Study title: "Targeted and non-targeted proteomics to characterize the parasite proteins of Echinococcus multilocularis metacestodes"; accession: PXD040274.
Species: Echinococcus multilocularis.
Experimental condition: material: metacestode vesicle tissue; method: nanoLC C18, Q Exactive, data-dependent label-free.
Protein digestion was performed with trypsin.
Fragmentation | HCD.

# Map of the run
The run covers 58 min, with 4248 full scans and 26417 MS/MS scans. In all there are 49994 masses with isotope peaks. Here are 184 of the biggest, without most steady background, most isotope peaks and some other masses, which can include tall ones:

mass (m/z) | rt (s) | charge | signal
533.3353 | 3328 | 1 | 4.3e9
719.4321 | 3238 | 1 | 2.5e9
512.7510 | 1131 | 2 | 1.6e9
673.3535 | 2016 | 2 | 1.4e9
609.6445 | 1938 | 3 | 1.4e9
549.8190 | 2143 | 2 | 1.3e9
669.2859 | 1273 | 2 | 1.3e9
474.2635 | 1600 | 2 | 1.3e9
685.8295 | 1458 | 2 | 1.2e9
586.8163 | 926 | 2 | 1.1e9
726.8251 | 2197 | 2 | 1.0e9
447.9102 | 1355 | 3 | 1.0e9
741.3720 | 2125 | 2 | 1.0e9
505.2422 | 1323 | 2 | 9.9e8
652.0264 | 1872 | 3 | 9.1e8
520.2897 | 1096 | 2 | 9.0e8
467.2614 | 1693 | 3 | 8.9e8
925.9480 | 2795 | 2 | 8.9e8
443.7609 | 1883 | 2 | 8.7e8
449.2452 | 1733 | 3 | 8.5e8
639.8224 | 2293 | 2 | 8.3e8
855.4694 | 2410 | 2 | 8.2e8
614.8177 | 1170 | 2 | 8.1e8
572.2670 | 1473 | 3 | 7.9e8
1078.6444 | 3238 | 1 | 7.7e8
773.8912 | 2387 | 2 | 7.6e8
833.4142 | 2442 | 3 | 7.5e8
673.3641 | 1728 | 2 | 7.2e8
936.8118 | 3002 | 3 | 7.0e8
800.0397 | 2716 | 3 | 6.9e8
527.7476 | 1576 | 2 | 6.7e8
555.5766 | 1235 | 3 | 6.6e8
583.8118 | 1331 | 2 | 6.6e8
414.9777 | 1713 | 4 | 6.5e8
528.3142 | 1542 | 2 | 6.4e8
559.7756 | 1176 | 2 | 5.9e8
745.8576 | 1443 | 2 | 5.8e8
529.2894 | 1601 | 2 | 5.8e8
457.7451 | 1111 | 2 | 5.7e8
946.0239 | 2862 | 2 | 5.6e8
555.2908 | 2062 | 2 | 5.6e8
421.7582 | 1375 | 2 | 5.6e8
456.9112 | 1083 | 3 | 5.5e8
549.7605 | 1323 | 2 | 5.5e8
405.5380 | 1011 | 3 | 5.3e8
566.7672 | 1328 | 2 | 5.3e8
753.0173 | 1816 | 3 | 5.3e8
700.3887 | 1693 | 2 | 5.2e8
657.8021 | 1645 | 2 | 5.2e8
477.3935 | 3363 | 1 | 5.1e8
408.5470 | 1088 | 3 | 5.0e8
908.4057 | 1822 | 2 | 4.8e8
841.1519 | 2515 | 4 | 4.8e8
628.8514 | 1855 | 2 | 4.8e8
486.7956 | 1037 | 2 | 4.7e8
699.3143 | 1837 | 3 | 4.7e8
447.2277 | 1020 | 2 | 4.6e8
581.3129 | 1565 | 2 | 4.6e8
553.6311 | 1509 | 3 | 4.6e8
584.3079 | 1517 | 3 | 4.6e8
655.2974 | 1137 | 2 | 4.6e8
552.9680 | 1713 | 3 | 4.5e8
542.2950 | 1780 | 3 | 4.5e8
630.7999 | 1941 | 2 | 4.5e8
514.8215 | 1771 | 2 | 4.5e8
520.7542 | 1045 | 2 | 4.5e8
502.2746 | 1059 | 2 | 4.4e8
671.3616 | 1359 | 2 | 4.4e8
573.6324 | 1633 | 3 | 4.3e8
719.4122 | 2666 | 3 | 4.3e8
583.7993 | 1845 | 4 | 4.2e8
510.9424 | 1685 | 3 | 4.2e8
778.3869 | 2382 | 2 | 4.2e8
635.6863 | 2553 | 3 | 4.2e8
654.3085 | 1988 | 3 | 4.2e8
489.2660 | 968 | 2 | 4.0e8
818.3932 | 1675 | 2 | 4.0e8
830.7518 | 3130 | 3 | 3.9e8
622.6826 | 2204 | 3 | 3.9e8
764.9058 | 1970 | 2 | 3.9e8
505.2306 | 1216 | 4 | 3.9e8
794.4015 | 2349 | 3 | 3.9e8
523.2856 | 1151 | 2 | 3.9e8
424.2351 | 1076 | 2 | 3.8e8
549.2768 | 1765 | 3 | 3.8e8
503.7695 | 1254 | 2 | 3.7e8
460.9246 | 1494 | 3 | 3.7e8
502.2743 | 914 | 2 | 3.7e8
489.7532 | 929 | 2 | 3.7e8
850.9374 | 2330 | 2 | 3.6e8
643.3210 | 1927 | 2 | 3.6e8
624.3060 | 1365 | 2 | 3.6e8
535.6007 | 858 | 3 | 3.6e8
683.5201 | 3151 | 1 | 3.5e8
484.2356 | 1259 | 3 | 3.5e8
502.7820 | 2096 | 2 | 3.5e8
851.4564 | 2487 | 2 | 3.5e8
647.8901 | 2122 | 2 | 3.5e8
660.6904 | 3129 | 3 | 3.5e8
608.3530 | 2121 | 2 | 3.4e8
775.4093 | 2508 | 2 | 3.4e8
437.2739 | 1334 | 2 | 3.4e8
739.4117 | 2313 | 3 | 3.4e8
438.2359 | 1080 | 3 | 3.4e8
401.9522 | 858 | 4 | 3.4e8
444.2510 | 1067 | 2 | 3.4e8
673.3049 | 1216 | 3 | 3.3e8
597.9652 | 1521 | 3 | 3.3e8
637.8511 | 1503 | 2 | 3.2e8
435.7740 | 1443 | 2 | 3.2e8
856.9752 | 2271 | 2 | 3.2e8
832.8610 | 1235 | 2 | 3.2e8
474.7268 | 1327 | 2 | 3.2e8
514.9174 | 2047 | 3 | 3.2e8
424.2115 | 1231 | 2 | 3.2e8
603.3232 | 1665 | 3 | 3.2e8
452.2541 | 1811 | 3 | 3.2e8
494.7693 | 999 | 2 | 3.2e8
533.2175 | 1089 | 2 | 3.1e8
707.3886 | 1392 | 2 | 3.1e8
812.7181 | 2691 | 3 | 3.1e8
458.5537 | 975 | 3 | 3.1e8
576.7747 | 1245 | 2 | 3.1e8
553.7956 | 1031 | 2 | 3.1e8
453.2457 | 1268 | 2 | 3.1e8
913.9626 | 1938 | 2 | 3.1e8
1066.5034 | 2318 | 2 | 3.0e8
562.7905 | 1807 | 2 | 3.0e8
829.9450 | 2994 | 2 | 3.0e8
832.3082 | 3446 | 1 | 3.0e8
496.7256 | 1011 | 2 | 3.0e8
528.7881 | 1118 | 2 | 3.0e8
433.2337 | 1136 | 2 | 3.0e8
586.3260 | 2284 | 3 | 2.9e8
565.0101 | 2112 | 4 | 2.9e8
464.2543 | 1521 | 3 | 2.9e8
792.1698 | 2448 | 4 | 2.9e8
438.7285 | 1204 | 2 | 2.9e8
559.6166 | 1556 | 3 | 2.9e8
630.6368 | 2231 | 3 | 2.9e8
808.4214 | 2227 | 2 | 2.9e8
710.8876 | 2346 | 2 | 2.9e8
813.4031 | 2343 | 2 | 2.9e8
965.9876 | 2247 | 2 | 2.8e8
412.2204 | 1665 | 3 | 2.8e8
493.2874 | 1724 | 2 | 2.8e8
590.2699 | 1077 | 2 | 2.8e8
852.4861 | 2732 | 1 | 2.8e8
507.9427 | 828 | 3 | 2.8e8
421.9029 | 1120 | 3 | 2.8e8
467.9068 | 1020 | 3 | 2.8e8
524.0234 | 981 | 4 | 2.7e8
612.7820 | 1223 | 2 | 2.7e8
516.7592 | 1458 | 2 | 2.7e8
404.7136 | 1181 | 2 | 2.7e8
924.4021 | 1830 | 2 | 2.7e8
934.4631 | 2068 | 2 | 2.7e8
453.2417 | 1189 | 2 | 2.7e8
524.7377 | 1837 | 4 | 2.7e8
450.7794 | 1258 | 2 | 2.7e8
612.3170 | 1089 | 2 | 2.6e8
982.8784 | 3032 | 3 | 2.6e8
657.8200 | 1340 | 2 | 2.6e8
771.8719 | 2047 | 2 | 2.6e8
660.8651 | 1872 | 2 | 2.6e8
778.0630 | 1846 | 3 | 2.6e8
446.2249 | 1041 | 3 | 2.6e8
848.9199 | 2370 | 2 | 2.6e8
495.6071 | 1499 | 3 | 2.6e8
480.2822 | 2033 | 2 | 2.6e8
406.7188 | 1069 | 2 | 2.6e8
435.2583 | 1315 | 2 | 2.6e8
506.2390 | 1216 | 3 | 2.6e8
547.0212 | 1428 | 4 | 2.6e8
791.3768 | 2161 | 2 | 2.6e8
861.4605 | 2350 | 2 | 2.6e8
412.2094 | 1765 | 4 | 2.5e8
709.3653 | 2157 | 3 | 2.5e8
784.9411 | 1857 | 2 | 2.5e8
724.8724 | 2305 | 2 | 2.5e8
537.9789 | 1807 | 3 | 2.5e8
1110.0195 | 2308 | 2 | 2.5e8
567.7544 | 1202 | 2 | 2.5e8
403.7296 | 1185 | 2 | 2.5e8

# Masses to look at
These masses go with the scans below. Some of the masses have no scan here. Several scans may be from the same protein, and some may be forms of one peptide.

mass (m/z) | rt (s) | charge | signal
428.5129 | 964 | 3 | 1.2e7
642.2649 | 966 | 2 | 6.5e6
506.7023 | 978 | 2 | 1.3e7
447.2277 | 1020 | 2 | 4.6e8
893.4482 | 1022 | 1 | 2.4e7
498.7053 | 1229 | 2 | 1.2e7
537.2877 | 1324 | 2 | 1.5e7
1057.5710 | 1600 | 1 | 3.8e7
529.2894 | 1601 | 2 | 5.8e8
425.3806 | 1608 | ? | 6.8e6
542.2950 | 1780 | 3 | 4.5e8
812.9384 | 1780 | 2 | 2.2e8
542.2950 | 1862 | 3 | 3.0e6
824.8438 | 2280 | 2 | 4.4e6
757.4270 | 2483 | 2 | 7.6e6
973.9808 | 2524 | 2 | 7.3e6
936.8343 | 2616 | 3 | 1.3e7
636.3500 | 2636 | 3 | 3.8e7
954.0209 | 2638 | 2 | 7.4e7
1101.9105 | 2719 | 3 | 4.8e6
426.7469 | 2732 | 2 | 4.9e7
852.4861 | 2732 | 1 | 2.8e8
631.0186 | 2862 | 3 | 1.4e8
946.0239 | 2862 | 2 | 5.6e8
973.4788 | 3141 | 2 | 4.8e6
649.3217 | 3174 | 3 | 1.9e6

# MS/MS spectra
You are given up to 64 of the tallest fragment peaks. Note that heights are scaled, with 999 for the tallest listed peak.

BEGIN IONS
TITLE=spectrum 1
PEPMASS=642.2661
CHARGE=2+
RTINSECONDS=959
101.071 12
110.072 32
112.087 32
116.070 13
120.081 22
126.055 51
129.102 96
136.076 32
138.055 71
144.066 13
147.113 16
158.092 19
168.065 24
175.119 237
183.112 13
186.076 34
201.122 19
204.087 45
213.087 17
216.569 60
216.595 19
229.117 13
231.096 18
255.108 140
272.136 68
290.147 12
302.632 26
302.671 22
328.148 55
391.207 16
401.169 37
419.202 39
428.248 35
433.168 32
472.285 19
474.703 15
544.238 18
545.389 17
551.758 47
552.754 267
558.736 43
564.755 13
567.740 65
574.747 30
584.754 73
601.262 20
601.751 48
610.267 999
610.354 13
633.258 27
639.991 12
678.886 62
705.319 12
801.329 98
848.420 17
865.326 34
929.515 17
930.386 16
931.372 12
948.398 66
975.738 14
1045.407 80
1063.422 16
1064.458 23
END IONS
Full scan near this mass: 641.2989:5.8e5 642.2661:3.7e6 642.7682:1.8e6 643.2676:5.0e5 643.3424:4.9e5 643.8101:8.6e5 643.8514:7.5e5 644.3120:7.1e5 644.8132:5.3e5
Rank 1: DRFPGC(cam)M(ox)NDR (prob. 98%)
Source protein: phosphoenolpyruvate carboxykinase (GTP) (I3NX80)
Peak identities: imm. R-NH3 (112.087); imm. F (120.081); y1-NH3 (158.092); y1 (175.119); b2-NH3 (255.108); b2 (272.136); y2 (290.147); a3 (391.207); y7-CH4SO^2+ (401.169); b3 (419.202); y7^2+ (433.168); y9-CH4SO^2+ (552.754); y9^2+ (584.754); precursor-CH4SO^2+ (610.267); precursor-H2O^2+ (633.258); y7-CH4SO (801.329); y7 (865.326); b8-CH4SO (930.386); y8-CH4SO (948.398)

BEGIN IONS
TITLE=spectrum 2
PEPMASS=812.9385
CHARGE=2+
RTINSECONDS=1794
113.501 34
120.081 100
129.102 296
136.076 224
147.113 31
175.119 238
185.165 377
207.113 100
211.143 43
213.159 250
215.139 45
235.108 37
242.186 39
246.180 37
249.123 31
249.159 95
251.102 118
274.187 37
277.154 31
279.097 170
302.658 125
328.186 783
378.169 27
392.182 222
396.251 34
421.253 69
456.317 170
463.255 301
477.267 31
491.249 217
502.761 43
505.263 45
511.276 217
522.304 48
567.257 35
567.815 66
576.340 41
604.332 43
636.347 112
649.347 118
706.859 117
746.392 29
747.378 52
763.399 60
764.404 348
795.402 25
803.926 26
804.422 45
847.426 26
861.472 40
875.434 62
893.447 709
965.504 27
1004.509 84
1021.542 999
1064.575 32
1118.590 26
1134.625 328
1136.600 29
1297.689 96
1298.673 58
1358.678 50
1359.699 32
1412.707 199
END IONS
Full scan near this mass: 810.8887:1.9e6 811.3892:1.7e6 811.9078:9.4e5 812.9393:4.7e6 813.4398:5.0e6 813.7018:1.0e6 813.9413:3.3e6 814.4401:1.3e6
Rank 1: VLDYIKEQNTFVR (prob. 99%)
Source protein: phosphoenolpyruvate carboxykinase (GTP) (I3NX80)
Peak identities: imm. F (120.081); imm. Y (136.076); y1 (175.119); a2 (185.165); b2 (213.159); int IK (242.186); int TF (249.123); int YI-CO (249.159); int DY-CO (251.102); y2 (274.187); int YI (277.154); int DY (279.097); b3 (328.186); int LDY (392.182); y3 (421.253); a4 (463.255); b4 (491.249); y8-NH3^2+ (502.761); int LDYI (505.263); y8^2+ (511.276); y4 (522.304); y9^2+ (567.815); a5 (576.340); b5 (604.332); y5 (636.347); y10^2+ (649.347); y11^2+ (706.859); y6-H2O (746.392); y6-NH3 (747.378); y12^2+ (763.399); y6 (764.404); precursor-H2O^2+ (803.926); precursor-NH3^2+ (804.422); b7 (861.472); y7-H2O (875.434); y7 (893.447); y8-NH3 (1004.509); y8 (1021.542); y9 (1134.625); y10 (1297.689); y11 (1412.707)

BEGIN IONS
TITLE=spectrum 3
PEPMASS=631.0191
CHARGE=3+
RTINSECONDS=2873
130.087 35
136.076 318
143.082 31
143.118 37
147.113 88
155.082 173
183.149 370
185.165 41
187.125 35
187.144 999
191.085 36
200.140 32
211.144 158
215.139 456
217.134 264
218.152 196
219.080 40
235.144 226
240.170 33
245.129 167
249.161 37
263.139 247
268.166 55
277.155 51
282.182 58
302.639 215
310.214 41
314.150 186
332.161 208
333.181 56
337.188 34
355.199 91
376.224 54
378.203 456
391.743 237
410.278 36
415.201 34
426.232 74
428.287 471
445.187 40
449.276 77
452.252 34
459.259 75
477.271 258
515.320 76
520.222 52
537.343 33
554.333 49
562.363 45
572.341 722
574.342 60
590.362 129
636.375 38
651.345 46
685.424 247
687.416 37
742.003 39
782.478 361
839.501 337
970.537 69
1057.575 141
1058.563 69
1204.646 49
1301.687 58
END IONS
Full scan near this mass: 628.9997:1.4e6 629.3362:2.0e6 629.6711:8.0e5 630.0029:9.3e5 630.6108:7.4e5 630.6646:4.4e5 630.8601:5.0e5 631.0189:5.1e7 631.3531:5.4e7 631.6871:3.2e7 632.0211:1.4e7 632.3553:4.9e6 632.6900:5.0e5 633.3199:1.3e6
Rank 1: TLYVIPFSMGPIGSPLAK (prob. 99%)
Source protein: phosphoenolpyruvate carboxykinase (GTP) (I3NX80)
Peak identities: y1-NH3 (130.087); imm. Y (136.076); y1 (147.113); int GP (155.082); int IP-CO (183.149); a2 (187.144); int SM-CO (191.085); y2-H2O (200.140); int IP (211.144); b2 (215.139); int PF-CO (217.134); y2 (218.152); int SM (219.080); int YV-CO (235.144); int PF (245.129); y5-H2O^2+ (249.161); int YV (263.139); int GPI (268.166); int LY (277.155); int PLA (282.182); int VIP (310.214); int PFS-H2O (314.150); int PFS (332.161); int PIGS (355.199); int LYV (376.224); b3 (378.203); y8^2+ (391.743); y4-H2O (410.278); y4 (428.287); a4 (449.276); int PIGSP (452.252); b4-H2O (459.259); b4 (477.271); y5 (515.320); int PFSMG (520.222); y6-H2O (554.333); a5 (562.363); y6 (572.341); b5 (590.362); y13^2+ (651.345); y7 (685.424); y8 (782.478); y9 (839.501); y10 (970.537); y11 (1057.575); y12 (1204.646); y13 (1301.687)

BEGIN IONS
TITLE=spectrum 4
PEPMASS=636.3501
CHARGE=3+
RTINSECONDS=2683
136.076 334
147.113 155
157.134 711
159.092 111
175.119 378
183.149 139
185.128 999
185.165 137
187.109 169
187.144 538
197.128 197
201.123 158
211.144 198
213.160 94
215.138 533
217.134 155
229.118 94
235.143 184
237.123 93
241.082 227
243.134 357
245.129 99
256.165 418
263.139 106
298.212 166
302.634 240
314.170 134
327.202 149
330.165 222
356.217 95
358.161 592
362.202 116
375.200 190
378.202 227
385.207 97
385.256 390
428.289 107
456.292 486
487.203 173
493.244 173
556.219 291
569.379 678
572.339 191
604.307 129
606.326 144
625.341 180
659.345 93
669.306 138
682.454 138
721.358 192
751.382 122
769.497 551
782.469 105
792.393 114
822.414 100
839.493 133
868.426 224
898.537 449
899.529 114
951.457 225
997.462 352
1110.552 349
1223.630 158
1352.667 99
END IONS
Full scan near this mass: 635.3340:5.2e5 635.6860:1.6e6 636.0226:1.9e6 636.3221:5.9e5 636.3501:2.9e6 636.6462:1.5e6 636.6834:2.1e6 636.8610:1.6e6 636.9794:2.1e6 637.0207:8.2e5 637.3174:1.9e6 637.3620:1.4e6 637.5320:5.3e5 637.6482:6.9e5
Against scan 3, this peptide measures about 15.99 Da heavier. Recurring here: scan 3's b2, b3, y1, y4, y6, y8 and y9. Moved by the same mass, divided by the ion's charge: that scan's y13^2+ to 659.345.
Rank 1: TLYVIPFSM(ox)GPIGSPLAK (prob. 90%)
Source protein: phosphoenolpyruvate carboxykinase (GTP) (I3NX80)
Peak identities: imm. Y (136.076); y1 (147.113); a2 (187.144); b2-H2O (197.128); y2-NH3 (201.123); b2 (215.138); b3 (378.202); y4 (428.289); y6 (572.339); y13^2+ (659.345); y8 (782.469); y9 (839.493)
Likely interfering peptide: ELEIHFAEFADLMNTK/3 at m/z 636.65, with b2 (243.134); y3 (362.202); y4 (493.244); y5 (606.326); y6 (721.358); y7 (792.393)

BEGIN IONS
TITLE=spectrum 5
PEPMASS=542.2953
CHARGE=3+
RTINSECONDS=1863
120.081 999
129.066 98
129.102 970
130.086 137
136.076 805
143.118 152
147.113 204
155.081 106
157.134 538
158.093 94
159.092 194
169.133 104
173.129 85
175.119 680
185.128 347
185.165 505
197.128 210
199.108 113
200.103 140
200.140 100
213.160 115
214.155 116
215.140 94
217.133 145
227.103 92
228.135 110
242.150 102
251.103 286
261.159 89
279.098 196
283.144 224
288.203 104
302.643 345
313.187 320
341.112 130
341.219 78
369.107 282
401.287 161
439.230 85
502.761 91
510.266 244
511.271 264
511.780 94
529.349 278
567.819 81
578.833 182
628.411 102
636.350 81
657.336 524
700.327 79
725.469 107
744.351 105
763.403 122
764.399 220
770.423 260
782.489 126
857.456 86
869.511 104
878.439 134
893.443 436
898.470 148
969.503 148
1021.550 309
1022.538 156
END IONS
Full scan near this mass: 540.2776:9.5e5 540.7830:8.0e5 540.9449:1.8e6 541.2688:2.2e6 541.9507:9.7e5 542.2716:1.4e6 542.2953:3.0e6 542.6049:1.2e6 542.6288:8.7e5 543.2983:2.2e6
The same neutral mass as scan 2, in a different charge state. Recurring here: that scan's y1, y5, y6, y7, y8, y8^2+, y9^2+ and y12^2+.
Rank 1: VLDYIKEQNTFVR (prob. 99%)
Source protein: phosphoenolpyruvate carboxykinase (GTP) (I3NX80)
Peak identities: imm. F (120.081); imm. Y (136.076); y1-NH3 (158.093); y1 (175.119); a2 (185.165); b2 (213.160); y8-NH3^2+ (502.761); y8^2+ (511.271); y9^2+ (567.819); y5 (636.350); y12^2+ (763.403); y6 (764.399); y7 (893.443); y8 (1021.550)

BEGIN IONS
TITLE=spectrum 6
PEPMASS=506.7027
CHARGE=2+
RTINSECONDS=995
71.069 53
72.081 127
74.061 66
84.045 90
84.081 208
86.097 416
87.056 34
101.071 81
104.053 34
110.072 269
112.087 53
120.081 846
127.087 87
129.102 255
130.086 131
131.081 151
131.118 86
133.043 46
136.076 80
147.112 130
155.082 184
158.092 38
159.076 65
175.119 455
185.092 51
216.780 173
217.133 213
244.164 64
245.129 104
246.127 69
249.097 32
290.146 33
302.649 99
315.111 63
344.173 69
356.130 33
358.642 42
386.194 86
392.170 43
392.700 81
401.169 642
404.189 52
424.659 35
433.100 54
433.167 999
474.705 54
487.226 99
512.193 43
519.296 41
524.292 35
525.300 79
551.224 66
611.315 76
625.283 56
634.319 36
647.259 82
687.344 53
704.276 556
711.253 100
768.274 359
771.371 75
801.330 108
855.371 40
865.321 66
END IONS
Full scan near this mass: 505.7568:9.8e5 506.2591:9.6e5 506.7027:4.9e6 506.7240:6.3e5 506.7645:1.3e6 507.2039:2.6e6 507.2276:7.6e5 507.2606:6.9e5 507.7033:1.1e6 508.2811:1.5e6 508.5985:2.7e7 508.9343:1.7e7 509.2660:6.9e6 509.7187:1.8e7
Relative to scan 1, the neutral mass is about 271.13 Da lighter. Shared peaks include scan 1's y1, y2, y7 and y7^2+.
Rank 1: FPGC(cam)M(ox)NDR (prob. 99%)
Source protein: phosphoenolpyruvate carboxykinase (GTP) (I3NX80)
Peak identities: imm. N (87.056); imm. M (104.053); imm. R-NH3 (112.087); imm. F (120.081); imm. C(cam) (133.043); y1-NH3 (158.092); y1 (175.119); a2 (217.133); b2 (245.129); y2 (290.146); int PGC(cam) (315.111); y5^2+ (356.130); y7-CH4SO^2+ (401.169); y3 (404.189); y7-NH3^2+ (424.659); y7^2+ (433.167); precursor-CH4SO^2+ (474.705); y4-CH4SO (487.226); y4 (551.224); y5-CH4SO (647.259); y6-CH4SO (704.276); y5 (711.253); y6 (768.274); y7-CH4SO (801.330); y7 (865.321)

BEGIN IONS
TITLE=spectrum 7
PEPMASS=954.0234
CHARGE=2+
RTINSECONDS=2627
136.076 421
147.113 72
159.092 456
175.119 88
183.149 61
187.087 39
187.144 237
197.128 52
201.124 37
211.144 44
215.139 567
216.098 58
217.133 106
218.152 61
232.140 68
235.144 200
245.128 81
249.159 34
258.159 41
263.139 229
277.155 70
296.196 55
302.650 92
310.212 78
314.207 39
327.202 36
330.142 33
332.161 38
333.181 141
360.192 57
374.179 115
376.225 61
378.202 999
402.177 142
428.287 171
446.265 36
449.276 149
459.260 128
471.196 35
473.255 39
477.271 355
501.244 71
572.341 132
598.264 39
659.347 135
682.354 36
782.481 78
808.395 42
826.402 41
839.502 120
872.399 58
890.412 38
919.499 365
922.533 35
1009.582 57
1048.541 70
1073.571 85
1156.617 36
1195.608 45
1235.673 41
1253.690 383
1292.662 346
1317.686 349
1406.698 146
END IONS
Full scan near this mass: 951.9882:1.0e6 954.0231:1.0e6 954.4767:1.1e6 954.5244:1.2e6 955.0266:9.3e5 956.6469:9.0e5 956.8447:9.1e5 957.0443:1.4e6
The same neutral mass as scan 4, at another charge. Recurring here: scan 4's b2, b3, y1, y4, y6, y8, y9 and y13^2+.
Rank 1: TLYVIPFSM(ox)GPIGSPLAK (prob. 99%)
Source protein: phosphoenolpyruvate carboxykinase (GTP) (I3NX80)
Peak identities: imm. Y (136.076); y1 (147.113); int IP-CO (183.149); a2 (187.144); b2-H2O (197.128); y2-NH3 (201.124); int IP (211.144); b2 (215.139); int PF-CO (217.133); y2 (218.152); int YV-CO (235.144); int PF (245.128); int LY-CO (249.159); int YV (263.139); int LY (277.155); int VIP (310.212); y3-NH3 (314.207); int PFS (332.161); b3-H2O (360.192); int LYV (376.225); b3 (378.202); y4 (428.287); a4 (449.276); b4-H2O (459.260); b4 (477.271); y6 (572.341); y13^2+ (659.347); y8 (782.481); y9 (839.502); y10-CH4SO (922.533); y11 (1073.571); y13-CH4SO (1253.690); y13 (1317.686)

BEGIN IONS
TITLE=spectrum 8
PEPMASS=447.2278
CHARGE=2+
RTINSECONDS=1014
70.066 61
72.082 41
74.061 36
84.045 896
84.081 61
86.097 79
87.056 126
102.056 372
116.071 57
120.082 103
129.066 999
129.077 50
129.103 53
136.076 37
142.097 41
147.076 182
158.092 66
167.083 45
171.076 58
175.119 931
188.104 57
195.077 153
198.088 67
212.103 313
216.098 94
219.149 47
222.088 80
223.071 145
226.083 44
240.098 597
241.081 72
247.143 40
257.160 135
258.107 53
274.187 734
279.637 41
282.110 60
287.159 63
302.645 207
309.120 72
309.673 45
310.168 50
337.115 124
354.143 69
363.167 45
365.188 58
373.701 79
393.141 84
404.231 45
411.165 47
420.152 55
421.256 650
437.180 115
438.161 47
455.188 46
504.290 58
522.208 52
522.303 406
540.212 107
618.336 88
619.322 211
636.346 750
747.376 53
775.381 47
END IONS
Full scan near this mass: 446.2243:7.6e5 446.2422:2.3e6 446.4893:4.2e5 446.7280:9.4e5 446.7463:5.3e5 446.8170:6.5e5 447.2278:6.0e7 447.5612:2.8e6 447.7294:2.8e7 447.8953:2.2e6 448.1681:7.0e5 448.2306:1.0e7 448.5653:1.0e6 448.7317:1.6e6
Relative to scan 2, the neutral mass is about 731.42 Da lighter. Shared peaks include scan 2's y1, y2, y3, y4 and y5.
Rank 1: EQNTFVR (prob. 99%)
Source protein: phosphoenolpyruvate carboxykinase (GTP) (I3NX80)
Peak identities: imm. V (72.082); imm. T (74.061); imm. E-H2O (84.045); imm. N (87.056); a1 (102.056); imm. F (120.082); y1-NH3 (158.092); y1 (175.119); int NT-CO (188.104); int NT-H2O (198.088); int NT (216.098); int FV-CO (219.149); b2-H2O (240.098); b2-NH3 (241.081); int FV (247.143); y2-NH3 (257.160); b2 (258.107); y2 (274.187); y5-H2O^2+ (309.673); b3-H2O (354.143); int NTF (363.167); y6-H2O^2+ (373.701); y3-NH3 (404.231); y3 (421.256); b4-H2O (455.188); y4-H2O (504.290); y4 (522.303); y5-H2O (618.336); y5-NH3 (619.322); y5 (636.346); y6-NH3 (747.376)

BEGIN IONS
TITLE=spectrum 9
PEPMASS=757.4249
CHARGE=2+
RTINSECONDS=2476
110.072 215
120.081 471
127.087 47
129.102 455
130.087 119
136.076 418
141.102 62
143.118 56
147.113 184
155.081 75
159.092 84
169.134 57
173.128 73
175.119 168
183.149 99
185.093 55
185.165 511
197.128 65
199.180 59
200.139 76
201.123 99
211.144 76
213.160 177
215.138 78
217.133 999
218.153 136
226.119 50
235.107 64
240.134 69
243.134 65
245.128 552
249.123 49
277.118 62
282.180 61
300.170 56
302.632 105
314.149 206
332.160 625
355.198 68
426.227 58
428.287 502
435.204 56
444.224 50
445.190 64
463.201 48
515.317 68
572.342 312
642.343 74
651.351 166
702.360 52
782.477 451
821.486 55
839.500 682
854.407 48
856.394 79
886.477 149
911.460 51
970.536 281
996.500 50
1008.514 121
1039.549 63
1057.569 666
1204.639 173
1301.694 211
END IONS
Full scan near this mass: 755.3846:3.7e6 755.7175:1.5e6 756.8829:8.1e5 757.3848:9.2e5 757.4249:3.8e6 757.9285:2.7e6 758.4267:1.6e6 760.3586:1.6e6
Against scan 3, this peptide measures about 377.20 Da lighter. Recurring here: scan 3's y6, y8, y9, y10, y11, y12, y13 and y13^2+. Shifted by that mass: scan 3's b5 to 213.160 (b2 here).
Rank 1: VIPFSMGPIGSPLAK (prob. 99%)
Source protein: phosphoenolpyruvate carboxykinase (GTP) (I3NX80)
Peak identities: imm. F (120.081); int GP-CO (127.087); y1-H2O (129.102); y1-NH3 (130.087); y1 (147.113); int GP (155.081); int IP-CO (183.149); int SP (185.093); a2 (185.165); y2-H2O (200.139); y2-NH3 (201.123); int IP (211.144); b2 (213.160); int PF-CO (217.133); int FS (235.107); int PF (245.128); int PLA (282.180); int PFS-H2O (314.149); int PFS (332.160); int PIGS (355.198); y4 (428.287); int PFSM (463.201); y5 (515.317); y6 (572.342); y13-H2O^2+ (642.343); y13^2+ (651.351); y8 (782.477); y9-H2O (821.486); y9 (839.500); y10 (970.536); y11 (1057.569); y12 (1204.639); y13 (1301.694)

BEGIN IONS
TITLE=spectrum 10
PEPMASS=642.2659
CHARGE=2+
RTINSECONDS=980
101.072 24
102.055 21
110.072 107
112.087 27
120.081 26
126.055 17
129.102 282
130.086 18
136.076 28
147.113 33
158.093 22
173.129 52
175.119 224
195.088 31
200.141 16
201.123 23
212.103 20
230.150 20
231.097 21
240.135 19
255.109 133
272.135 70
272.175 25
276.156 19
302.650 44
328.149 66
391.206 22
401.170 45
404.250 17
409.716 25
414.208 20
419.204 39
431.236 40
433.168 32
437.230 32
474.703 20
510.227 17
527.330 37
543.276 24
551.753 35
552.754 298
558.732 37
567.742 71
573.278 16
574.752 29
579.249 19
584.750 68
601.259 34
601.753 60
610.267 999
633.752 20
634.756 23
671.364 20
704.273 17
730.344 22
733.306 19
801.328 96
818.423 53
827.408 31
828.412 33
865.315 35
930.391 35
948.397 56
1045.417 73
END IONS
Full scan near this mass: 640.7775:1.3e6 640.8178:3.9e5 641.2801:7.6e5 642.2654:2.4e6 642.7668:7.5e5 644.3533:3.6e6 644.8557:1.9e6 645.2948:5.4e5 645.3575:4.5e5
Same precursor as scan 1 and at about the same time. Shared peaks include that scan's b2, b3, y1, y7^2+ and y9^2+.
Rank 1: DRFPGC(cam)M(ox)NDR (prob. 99%)
Source protein: phosphoenolpyruvate carboxykinase (GTP) (I3NX80)
Peak identities: imm. R-NH3 (112.087); imm. F (120.081); y1-NH3 (158.093); y1 (175.119); b2-NH3 (255.109); b2 (272.135); a3 (391.206); y7-CH4SO^2+ (401.170); b3 (419.204); y7^2+ (433.168); y9-CH4SO^2+ (552.754); b5 (573.278); y9^2+ (584.750); precursor-CH4SO^2+ (610.267); precursor-NH3^2+ (633.752); y6-CH4SO (704.273); b6 (733.306); y7-CH4SO (801.328); b8-CH4SO (930.391); y8-CH4SO (948.397); b9-CH4SO (1045.417)

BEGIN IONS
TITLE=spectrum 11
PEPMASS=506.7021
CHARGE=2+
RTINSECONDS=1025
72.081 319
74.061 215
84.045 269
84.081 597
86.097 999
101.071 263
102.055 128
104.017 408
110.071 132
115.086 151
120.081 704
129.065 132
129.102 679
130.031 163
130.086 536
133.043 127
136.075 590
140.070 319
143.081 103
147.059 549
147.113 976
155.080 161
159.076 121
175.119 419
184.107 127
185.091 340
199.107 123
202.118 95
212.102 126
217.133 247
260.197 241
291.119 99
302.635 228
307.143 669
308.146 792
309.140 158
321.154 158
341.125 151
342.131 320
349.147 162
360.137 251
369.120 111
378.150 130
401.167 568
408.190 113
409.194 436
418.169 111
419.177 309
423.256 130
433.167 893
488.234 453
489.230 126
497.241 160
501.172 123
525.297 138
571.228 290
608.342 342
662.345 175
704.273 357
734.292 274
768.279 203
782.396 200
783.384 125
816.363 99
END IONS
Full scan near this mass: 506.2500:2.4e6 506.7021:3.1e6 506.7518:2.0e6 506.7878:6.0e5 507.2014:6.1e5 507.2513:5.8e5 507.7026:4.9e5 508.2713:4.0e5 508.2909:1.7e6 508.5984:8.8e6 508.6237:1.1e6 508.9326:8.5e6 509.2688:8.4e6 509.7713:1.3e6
The same precursor as scan 6 and at about the same time. The peaks in common include that scan's y1, y6 and y7^2+.
Rank 1: FPGC(cam)M(ox)NDR (prob. 90%)
Source protein: phosphoenolpyruvate carboxykinase (GTP) (I3NX80)
Peak identities: imm. F (120.081); imm. C(cam) (133.043); y1 (175.119); a2 (217.133); y7-CH4SO^2+ (401.167); y7^2+ (433.167); y6-CH4SO (704.273); y6 (768.279)

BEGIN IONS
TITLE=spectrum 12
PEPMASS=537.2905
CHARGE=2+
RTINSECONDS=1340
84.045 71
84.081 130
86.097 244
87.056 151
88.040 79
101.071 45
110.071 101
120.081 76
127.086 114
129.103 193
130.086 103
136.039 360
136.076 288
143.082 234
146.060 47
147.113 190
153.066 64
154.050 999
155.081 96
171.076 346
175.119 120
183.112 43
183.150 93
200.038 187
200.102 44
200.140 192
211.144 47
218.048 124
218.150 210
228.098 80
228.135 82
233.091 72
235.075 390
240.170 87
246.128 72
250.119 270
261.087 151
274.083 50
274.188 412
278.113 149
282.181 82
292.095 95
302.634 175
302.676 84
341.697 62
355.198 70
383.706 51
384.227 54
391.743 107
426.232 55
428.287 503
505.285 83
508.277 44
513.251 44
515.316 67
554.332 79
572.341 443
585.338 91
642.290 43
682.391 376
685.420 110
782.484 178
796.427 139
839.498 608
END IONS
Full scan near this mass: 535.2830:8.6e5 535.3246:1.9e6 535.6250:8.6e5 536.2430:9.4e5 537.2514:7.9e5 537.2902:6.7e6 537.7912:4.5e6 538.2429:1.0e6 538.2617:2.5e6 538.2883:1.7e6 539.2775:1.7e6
Compared with scan 4, this peptide measures about 833.46 Da lighter. Shared peaks include that scan's y1, y4, y6, y8 and y9.
Rank 1: SM(ox)GPIGSPLAK (prob. 90%)
Source protein: phosphoenolpyruvate carboxykinase (GTP) (I3NX80)
Peak identities: imm. K-NH3 (84.081); imm. L/I (86.097); y1-H2O (129.103); y1-NH3 (130.086); y1 (147.113); b2-CH4SO (171.076); y2-H2O (200.140); y2 (218.150); b3-CH4SO (228.098); b2 (235.075); b3-H2O (274.083); int PLA (282.181); b3 (292.095); int PIGS (355.198); y8^2+ (391.743); y4 (428.287); precursor-CH4SO^2+ (505.285); y5 (515.316); y6-H2O (554.332); y6 (572.341); y7 (685.420); y8 (782.484); y9 (839.498)

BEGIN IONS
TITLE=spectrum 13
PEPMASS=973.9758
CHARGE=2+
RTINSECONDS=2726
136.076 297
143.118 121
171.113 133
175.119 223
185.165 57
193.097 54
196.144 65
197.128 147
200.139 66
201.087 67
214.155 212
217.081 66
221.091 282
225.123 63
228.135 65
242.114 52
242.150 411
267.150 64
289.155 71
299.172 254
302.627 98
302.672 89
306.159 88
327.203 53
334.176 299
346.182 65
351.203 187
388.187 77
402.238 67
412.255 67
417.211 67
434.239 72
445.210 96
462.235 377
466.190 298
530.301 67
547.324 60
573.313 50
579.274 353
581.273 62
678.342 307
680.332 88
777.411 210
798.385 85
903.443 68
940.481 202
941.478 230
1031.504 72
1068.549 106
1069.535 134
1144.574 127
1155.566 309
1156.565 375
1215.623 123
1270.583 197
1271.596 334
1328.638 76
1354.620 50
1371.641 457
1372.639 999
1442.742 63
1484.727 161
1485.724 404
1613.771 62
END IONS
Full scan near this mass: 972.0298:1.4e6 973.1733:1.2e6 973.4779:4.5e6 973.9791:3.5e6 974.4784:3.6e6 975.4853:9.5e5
Rank 1: YGIQITDSQYVVLC(cam)MR via the M+1 peak (prob. 80%); else YGIQITDSQ(deam)YVVLC(cam)MR (prob. 5%); else something else (prob. 15%)
The 1 Da shift has two readings: isotope or deamidation.
Source protein: phosphoenolpyruvate carboxykinase (GTP) (I3NX80)
Peak identities (first sequence): imm. Y (136.076); int GI-CO (143.118); int GI (171.113); y1 (175.119); a2 (193.097); int IQ-CO (214.155); int TD (217.081); b2 (221.091); int IQ (242.150); int GIQ (299.172); y2 (306.159); b3 (334.176); int GIQI (412.255); a4 (434.239); b4-NH3 (445.210); b4 (462.235); y3 (466.190); y4 (579.274); y5 (678.342); y6 (777.411); y13-NH3^2+ (798.385); y7 (940.481); y7 M+1 (941.478); y9 (1155.566); y9 M+1 (1156.565); y10 (1270.583); y10 M+1 (1271.596); y11-NH3 (1354.620); y11 (1371.641); y11 M+1 (1372.639); y12 (1484.727); y12 M+1 (1485.724)

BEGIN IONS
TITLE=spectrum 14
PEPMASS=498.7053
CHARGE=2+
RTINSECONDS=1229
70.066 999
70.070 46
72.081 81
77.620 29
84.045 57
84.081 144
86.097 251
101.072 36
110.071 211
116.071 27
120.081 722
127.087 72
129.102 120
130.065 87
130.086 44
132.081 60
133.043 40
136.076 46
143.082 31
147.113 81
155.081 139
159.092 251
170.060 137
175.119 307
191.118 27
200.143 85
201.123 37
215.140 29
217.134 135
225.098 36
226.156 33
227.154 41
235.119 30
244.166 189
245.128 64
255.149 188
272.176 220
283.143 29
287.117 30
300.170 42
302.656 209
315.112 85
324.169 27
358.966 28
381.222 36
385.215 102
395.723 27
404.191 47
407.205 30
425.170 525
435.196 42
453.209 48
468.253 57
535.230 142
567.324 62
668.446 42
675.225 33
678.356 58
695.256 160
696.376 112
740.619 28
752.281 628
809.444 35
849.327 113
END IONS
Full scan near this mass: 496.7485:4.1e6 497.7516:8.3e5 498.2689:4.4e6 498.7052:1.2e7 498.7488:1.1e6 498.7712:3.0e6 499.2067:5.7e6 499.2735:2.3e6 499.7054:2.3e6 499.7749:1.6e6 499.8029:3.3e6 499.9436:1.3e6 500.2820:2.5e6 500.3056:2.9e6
Relative to scan 11, the neutral mass is about 15.99 Da lighter. Shared peaks include scan 11's y1. Moved by the same mass, divided by the ion's charge: that scan's y6 to 752.281, y7^2+ to 425.170.
Rank 1: FPGC(cam)MNDR (prob. 99%)
Source protein: phosphoenolpyruvate carboxykinase (GTP) (I3NX80)
Peak identities: imm. P (70.066); imm. F (120.081); int PG-CO (127.087); imm. C(cam) (133.043); int PG (155.081); y1 (175.119); a2 (217.134); b2 (245.128); int PGC(cam) (315.112); y3 (404.191); y7^2+ (425.170); y4 (535.230); int PGC(cam)MND (675.225); y5 (695.256); y6 (752.281); y7 (849.327)

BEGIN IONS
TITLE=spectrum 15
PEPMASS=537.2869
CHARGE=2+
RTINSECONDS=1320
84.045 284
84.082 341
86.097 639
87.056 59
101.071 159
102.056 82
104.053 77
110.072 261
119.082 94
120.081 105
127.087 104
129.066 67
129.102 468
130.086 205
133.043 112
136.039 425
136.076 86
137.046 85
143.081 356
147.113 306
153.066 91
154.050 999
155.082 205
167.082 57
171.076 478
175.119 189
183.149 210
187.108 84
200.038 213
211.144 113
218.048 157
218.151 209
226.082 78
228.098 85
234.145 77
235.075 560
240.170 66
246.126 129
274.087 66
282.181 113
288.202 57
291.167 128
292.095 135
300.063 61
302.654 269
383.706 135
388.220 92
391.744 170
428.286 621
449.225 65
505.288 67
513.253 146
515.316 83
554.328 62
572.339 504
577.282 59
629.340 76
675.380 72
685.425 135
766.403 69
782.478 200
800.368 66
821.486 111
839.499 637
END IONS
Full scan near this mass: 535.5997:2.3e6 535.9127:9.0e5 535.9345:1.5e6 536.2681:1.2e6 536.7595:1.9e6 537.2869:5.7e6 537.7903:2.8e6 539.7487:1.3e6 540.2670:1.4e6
Same precursor as scan 12 and at about the same time. The peaks in common include that scan's y2, y4, y5, y6, y7, y8, y8^2+ and y9.
Rank 1: SM(ox)GPIGSPLAK (prob. 99%)
Source protein: phosphoenolpyruvate carboxykinase (GTP) (I3NX80)
Peak identities: imm. K-NH3 (84.082); imm. L/I (86.097); imm. M (104.053); y1-H2O (129.102); y1-NH3 (130.086); y1 (147.113); b2-CH4SO (171.076); y2 (218.151); b3-CH4SO (228.098); b2 (235.075); b3-H2O (274.087); int PLA (282.181); b3 (292.095); y8^2+ (391.744); y4 (428.286); precursor-CH4SO^2+ (505.288); y5 (515.316); y6-H2O (554.328); y6 (572.339); y7 (685.425); y8 (782.478); y9-H2O (821.486); y9 (839.499)

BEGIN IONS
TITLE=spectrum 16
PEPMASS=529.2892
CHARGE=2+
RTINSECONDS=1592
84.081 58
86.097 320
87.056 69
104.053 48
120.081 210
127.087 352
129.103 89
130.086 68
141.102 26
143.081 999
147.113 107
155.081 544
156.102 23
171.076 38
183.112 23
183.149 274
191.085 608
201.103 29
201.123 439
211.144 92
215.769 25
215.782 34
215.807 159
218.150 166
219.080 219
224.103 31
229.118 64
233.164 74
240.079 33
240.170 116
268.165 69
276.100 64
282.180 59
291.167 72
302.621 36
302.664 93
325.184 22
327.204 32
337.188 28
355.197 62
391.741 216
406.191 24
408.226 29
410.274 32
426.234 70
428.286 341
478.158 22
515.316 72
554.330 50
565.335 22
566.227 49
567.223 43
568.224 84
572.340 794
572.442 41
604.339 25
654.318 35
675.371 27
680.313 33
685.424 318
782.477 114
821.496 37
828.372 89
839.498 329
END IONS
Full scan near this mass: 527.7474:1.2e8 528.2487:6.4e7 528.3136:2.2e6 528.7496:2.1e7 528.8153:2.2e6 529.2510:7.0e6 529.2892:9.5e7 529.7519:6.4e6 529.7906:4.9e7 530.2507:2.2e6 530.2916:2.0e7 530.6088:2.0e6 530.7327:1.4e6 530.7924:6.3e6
Against scan 15, this peptide measures about 16.00 Da lighter. Shared peaks include scan 15's y2, y4, y5, y6, y7, y8, y8^2+ and y9. Shifted by that mass: scan 15's b2 to 219.080, b3 to 276.100.
Rank 1: SMGPIGSPLAK (prob. 99%)
Source protein: phosphoenolpyruvate carboxykinase (GTP) (I3NX80)
Peak identities: imm. K-NH3 (84.081); imm. L/I (86.097); imm. M (104.053); int GP-CO (127.087); y1-H2O (129.103); y1-NH3 (130.086); y1 (147.113); int GP (155.081); int PI-CO (183.149); a2 (191.085); y2-NH3 (201.123); int PI (211.144); y2 (218.150); b2 (219.080); int GPI (268.165); b3 (276.100); int PLA (282.180); int PIGS (355.197); y8^2+ (391.741); y4-H2O (410.274); y4 (428.286); y5 (515.316); y6-H2O (554.330); int PIGSPL (565.335); y6 (572.340); y7 (685.424); y8 (782.477); y9 (839.498)

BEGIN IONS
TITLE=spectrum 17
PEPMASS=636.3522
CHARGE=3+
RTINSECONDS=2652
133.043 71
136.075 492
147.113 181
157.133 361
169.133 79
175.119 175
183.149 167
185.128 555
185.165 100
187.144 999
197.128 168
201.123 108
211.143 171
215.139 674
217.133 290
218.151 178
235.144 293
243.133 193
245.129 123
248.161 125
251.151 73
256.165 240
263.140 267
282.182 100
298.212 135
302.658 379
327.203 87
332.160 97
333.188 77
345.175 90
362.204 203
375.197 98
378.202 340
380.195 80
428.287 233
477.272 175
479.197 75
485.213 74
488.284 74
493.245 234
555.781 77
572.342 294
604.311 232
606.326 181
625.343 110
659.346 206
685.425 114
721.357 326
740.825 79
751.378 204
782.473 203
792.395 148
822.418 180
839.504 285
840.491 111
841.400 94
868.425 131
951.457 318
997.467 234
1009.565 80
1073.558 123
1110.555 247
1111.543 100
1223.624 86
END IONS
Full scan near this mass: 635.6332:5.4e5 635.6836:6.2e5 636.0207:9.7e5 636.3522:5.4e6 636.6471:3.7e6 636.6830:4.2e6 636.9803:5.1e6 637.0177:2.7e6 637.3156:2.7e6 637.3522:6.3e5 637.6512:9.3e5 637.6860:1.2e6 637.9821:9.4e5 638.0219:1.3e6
Same neutral mass as scan 7, at another charge and at about the same time. Recurring here: that scan's y1, y2, y4, y6, y8, y9, y11 and y13^2+.
Rank 1: TLYVIPFSM(ox)GPIGSPLAK (prob. 99%)
Source protein: phosphoenolpyruvate carboxykinase (GTP) (I3NX80)
Peak identities: imm. Y (136.075); y1 (147.113); a2 (187.144); b2-H2O (197.128); y2-NH3 (201.123); b2 (215.139); y2 (218.151); int PLA (282.182); int PFS (332.160); b3 (378.202); y4 (428.287); b4 (477.272); int PFSM(ox) (479.197); y6 (572.342); y13^2+ (659.346); y7 (685.425); y8 (782.473); y9 (839.504); y11-CH4SO (1009.565); y11 (1073.558)
Likely interfering peptide: IALAALEILENEHLAER/3 at m/z 635.69, with y1 (175.119); b2 (185.128); b3 (298.212); y3 (375.197); y4 (488.284); y5 (625.343); y7 (868.425); y8 (997.467); y9 (1110.555)

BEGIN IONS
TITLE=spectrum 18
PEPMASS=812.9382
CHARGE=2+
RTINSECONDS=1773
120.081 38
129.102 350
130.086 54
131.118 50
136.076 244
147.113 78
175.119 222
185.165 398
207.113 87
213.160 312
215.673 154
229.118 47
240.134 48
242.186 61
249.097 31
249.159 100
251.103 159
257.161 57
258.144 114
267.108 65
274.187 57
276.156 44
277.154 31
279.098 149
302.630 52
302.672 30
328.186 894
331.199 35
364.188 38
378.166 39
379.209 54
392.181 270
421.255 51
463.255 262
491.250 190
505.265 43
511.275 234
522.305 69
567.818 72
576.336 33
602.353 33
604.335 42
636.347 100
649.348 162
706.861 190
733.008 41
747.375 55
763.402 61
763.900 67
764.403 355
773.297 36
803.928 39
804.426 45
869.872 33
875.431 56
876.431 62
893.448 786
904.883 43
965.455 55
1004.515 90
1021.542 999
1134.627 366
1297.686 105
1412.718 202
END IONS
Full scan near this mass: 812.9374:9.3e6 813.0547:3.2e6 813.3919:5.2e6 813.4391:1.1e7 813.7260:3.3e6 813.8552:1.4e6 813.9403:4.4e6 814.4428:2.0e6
The same precursor as scan 2 and at about the same time. Shared peaks include scan 2's y8^2+, y9, y9^2+, y10, y10^2+, y11, y11^2+ and y12^2+.
Rank 1: VLDYIKEQNTFVR (prob. 99%)
Source protein: phosphoenolpyruvate carboxykinase (GTP) (I3NX80)
Peak identities: imm. F (120.081); imm. Y (136.076); y1 (175.119); a2 (185.165); b2 (213.160); int LD (229.118); int KE-H2O (240.134); int IK (242.186); int YI-CO (249.159); int DY-CO (251.103); y2-NH3 (257.161); int KE (258.144); y2 (274.187); int YI (277.154); int DY (279.098); b3 (328.186); int LDY (392.181); y3 (421.255); a4 (463.255); b4 (491.250); int LDYI (505.265); y8^2+ (511.275); y4 (522.305); y9^2+ (567.818); a5 (576.336); b5 (604.335); y5 (636.347); y10^2+ (649.348); y11^2+ (706.861); y6-NH3 (747.375); y12^2+ (763.402); y12^2+ M+1 (763.900); y6 (764.403); precursor-H2O^2+ (803.928); precursor-NH3^2+ (804.426); y7-H2O (875.431); y7-H2O M+1 (876.431); y7 (893.448); y8-NH3 (1004.515); y8 (1021.542); y9 (1134.627); y10 (1297.686); y11 (1412.718)

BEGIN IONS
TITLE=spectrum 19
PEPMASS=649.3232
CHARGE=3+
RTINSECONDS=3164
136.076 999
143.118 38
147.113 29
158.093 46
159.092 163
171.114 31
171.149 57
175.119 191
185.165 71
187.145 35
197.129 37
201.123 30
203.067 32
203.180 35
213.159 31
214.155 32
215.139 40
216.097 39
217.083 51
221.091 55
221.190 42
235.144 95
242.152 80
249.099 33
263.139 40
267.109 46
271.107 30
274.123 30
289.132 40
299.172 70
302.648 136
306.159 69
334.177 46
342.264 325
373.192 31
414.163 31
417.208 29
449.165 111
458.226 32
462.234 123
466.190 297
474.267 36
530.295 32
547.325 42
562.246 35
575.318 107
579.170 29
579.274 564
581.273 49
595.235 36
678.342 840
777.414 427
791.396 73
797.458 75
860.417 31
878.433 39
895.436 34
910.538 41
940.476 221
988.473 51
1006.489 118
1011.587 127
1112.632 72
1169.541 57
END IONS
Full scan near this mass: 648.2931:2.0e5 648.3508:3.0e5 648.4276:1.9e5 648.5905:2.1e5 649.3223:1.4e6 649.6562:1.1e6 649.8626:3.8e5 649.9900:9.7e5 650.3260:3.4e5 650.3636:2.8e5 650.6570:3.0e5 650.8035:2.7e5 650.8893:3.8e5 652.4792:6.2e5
Rank 1: YGIQITDSQYVVLC(cam)MR (prob. 99%)
Source protein: phosphoenolpyruvate carboxykinase (GTP) (I3NX80)
Peak identities: imm. Y (136.076); int GI-CO (143.118); y1-NH3 (158.093); int GI (171.114); y1 (175.119); int VL-CO (185.165); int IT-CO (187.145); int IT-H2O (197.129); int DS (203.067); int VL (213.159); int IQ-CO (214.155); int IT (215.139); int SQ (216.097); int TD (217.083); b2 (221.091); int YV-CO (235.144); int IQ (242.152); int YV (263.139); int LC(cam) (274.123); y2-NH3 (289.132); int GIQ (299.172); y2 (306.159); b3 (334.177); int VLC(cam) (373.192); y3-NH3 (449.165); int QITD (458.226); b4 (462.234); y3 (466.190); a5 (547.325); y4-NH3 (562.246); b5 (575.318); y4 (579.274); y5 (678.342); y6 (777.414); b7 (791.396); b8-H2O (860.417); b8 (878.433); y7 (940.476); b9-H2O (988.473); b9 (1006.489); b10 (1169.541)

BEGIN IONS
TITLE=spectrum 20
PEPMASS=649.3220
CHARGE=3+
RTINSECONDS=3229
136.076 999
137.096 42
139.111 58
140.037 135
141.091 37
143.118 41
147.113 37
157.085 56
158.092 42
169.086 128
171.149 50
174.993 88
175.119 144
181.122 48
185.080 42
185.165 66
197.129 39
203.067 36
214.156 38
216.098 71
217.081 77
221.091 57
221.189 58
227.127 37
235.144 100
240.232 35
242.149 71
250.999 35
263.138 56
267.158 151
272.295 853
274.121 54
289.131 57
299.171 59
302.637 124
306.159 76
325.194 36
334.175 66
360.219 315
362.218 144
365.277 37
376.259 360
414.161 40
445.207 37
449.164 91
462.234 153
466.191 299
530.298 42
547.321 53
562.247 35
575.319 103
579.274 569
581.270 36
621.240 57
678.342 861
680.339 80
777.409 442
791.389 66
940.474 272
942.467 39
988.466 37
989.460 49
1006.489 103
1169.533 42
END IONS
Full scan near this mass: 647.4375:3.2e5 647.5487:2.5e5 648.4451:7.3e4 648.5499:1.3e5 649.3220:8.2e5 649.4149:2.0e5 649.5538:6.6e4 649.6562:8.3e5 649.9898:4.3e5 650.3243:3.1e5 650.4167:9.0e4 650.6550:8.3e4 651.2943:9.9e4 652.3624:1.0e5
The same precursor as scan 19. The peaks in common include that scan's b9, y1, y2, y3, y4, y5, y6 and y7.
Rank 1: YGIQITDSQYVVLC(cam)MR (prob. 99%)
Source protein: phosphoenolpyruvate carboxykinase (GTP) (I3NX80)
Peak identities: imm. Y (136.076); y1-NH3 (158.092); y1 (175.119); int DS (203.067); int IQ-CO (214.156); int SQ (216.098); int TD (217.081); b2 (221.091); int YV-CO (235.144); int IQ (242.149); int YV (263.138); int LC(cam) (274.121); y2-NH3 (289.131); int GIQ (299.171); y2 (306.159); b3 (334.175); b4-NH3 (445.207); y3-NH3 (449.164); b4 (462.234); y3 (466.191); a5 (547.321); y4-NH3 (562.247); b5 (575.319); y4 (579.274); y5 (678.342); y6 (777.409); b7 (791.389); y7 (940.474); b9-H2O (988.466); b9-NH3 (989.460); b9 (1006.489)

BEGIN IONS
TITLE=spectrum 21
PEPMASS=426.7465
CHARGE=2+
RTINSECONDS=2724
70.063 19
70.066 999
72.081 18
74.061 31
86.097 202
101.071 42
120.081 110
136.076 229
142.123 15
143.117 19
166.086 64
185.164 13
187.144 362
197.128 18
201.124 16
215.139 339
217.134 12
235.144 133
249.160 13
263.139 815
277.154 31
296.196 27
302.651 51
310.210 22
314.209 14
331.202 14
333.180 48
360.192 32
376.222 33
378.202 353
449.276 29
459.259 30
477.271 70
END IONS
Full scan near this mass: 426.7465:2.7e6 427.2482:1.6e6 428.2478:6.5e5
Relative to scan 3, the neutral mass is about 1038.56 Da lighter. The peaks in common include scan 3's b2, b3 and b4. Moved by the same mass: scan 3's y12 to 166.086 (y1 here).
Rank 1: TLYVIPF (prob. 95%)
Source protein: phosphoenolpyruvate carboxykinase (GTP) (I3NX80)
Peak identities: imm. P (70.066); imm. V (72.081); a1 (74.061); imm. L/I (86.097); imm. F (120.081); imm. Y (136.076); y1 (166.086); a2 (187.144); b2-H2O (197.128); b2 (215.139); int LY-CO (249.160); y2 (263.139); int LY (277.154); int VIP (310.210); b3-H2O (360.192); y3 (376.222); b3 (378.202); a4 (449.276); b4-H2O (459.259); b4 (477.271)

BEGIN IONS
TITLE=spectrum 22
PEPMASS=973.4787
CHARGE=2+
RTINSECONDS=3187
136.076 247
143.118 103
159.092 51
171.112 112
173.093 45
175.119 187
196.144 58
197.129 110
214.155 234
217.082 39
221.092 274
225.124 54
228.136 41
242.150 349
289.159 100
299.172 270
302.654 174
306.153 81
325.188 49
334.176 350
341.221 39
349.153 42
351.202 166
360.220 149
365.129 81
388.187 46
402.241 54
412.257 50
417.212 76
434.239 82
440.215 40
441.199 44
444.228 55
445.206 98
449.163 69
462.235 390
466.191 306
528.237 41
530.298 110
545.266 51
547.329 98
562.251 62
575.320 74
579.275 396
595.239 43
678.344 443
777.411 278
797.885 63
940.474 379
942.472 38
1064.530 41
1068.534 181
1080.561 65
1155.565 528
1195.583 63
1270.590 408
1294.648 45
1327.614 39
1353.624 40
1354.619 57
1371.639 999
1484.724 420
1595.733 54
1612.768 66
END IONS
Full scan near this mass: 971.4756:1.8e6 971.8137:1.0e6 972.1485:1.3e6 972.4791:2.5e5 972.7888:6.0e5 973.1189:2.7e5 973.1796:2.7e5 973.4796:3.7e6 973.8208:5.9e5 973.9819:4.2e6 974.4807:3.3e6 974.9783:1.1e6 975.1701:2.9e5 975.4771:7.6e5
The same neutral mass as scan 20, at another charge. The peaks in common include that scan's b4, b5, y1, y3, y4, y5, y6 and y7.
Rank 1: YGIQITDSQYVVLC(cam)MR (prob. 99%)
Source protein: phosphoenolpyruvate carboxykinase (GTP) (I3NX80)
Peak identities: imm. Y (136.076); int GI-CO (143.118); int GI (171.112); y1 (175.119); int IQ-CO (214.155); int TD (217.082); b2 (221.092); int IQ (242.150); int GIQ (299.172); b3 (334.176); int GIQI (412.257); a4 (434.239); b4-H2O (444.228); b4-NH3 (445.206); y3-NH3 (449.163); b4 (462.235); y3 (466.191); y4-NH3 (562.251); b5 (575.320); y4 (579.275); y5 (678.344); y6 (777.411); y13-H2O^2+ (797.885); y7 (940.474); y8 (1068.534); y9 (1155.565); y10 (1270.590); y11-H2O (1353.624); y11-NH3 (1354.619); y11 (1371.639); y12 (1484.724); y13 (1612.768)

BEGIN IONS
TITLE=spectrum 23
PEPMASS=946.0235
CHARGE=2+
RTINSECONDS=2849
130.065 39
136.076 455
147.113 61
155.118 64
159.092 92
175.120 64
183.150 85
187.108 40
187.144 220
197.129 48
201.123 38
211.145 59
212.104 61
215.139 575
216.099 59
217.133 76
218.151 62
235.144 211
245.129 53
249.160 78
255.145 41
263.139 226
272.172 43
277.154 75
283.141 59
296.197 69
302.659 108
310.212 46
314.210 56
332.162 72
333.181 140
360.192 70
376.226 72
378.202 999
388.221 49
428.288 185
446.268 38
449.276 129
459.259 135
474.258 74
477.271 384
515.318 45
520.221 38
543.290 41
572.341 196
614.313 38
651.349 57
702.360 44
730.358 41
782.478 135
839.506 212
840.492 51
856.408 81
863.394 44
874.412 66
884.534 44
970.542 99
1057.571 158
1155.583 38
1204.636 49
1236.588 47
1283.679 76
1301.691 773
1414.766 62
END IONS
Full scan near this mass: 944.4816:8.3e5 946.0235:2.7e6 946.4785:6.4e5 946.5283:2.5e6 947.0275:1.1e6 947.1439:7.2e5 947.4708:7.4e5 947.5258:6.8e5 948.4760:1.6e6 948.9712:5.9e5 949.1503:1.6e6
Same neutral mass as scan 3, at another charge and at about the same time. Recurring here: scan 3's y6, y8, y9, y10, y11, y12, y13 and y13^2+.
Rank 1: TLYVIPFSMGPIGSPLAK (prob. 99%)
Source protein: phosphoenolpyruvate carboxykinase (GTP) (I3NX80)
Peak identities: imm. Y (136.076); y1 (147.113); int IP-CO (183.150); a2 (187.144); b2-H2O (197.129); y2-NH3 (201.123); int IP (211.145); b2 (215.139); int PF-CO (217.133); y2 (218.151); int YV-CO (235.144); int PF (245.129); int LY-CO (249.160); int YV (263.139); int LY (277.154); int VIP (310.212); y3-NH3 (314.210); int PFS (332.162); b3-H2O (360.192); int LYV (376.226); b3 (378.202); y4 (428.288); a4 (449.276); b4-H2O (459.259); b4 (477.271); y5 (515.318); int PFSMG (520.221); y6 (572.341); y13^2+ (651.349); y8 (782.478); y9 (839.506); y10 (970.542); y11 (1057.571); y12 (1204.636); y13-H2O (1283.679); y13 (1301.691); y14 (1414.766)

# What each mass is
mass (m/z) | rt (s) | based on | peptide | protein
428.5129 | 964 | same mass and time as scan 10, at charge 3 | DRFPGC(cam)M(ox)NDR | phosphoenolpyruvate carboxykinase (GTP) (I3NX80)
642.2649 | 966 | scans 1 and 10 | DRFPGC(cam)M(ox)NDR | phosphoenolpyruvate carboxykinase (GTP) (I3NX80)
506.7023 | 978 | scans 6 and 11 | FPGC(cam)M(ox)NDR | phosphoenolpyruvate carboxykinase (GTP) (I3NX80)
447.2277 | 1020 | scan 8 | EQNTFVR | phosphoenolpyruvate carboxykinase (GTP) (I3NX80)
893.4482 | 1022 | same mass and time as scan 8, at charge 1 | EQNTFVR | phosphoenolpyruvate carboxykinase (GTP) (I3NX80)
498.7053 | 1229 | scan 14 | FPGC(cam)MNDR | phosphoenolpyruvate carboxykinase (GTP) (I3NX80)
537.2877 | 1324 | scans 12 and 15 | SM(ox)GPIGSPLAK | phosphoenolpyruvate carboxykinase (GTP) (I3NX80)
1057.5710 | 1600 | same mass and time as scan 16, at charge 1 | SMGPIGSPLAK | phosphoenolpyruvate carboxykinase (GTP) (I3NX80)
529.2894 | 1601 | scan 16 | SMGPIGSPLAK | phosphoenolpyruvate carboxykinase (GTP) (I3NX80)
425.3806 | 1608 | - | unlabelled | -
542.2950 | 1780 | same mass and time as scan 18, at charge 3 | VLDYIKEQNTFVR | phosphoenolpyruvate carboxykinase (GTP) (I3NX80)
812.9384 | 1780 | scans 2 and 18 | VLDYIKEQNTFVR | phosphoenolpyruvate carboxykinase (GTP) (I3NX80)
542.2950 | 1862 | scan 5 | VLDYIKEQNTFVR | phosphoenolpyruvate carboxykinase (GTP) (I3NX80)
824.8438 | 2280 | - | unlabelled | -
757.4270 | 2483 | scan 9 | VIPFSMGPIGSPLAK | phosphoenolpyruvate carboxykinase (GTP) (I3NX80)
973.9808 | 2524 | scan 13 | YGIQITDSQYVVLC(cam)MR via the M+1 peak (uncertain) | phosphoenolpyruvate carboxykinase (GTP) (I3NX80)
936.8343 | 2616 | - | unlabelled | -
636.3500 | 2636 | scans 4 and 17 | TLYVIPFSM(ox)GPIGSPLAK | phosphoenolpyruvate carboxykinase (GTP) (I3NX80)
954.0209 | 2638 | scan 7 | TLYVIPFSM(ox)GPIGSPLAK | phosphoenolpyruvate carboxykinase (GTP) (I3NX80)
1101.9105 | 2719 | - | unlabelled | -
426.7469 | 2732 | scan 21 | TLYVIPF | phosphoenolpyruvate carboxykinase (GTP) (I3NX80)
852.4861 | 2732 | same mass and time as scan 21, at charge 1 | TLYVIPF | phosphoenolpyruvate carboxykinase (GTP) (I3NX80)
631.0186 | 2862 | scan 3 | TLYVIPFSMGPIGSPLAK | phosphoenolpyruvate carboxykinase (GTP) (I3NX80)
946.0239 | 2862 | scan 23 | TLYVIPFSMGPIGSPLAK | phosphoenolpyruvate carboxykinase (GTP) (I3NX80)
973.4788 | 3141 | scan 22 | YGIQITDSQYVVLC(cam)MR | phosphoenolpyruvate carboxykinase (GTP) (I3NX80)
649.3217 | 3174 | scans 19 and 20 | YGIQITDSQYVVLC(cam)MR | phosphoenolpyruvate carboxykinase (GTP) (I3NX80)

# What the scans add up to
- Scans 1, 2, 3, 4, 5, 6, 7, 8, 9, 10, 11, 12, 13, 14, 15, 16, 17, 18, 19, 20, 21, 22 and 23: 9 peptides of phosphoenolpyruvate carboxykinase (GTP) (I3NX80). These scans cover residues 148-191 and 200-212 of its 644 residues.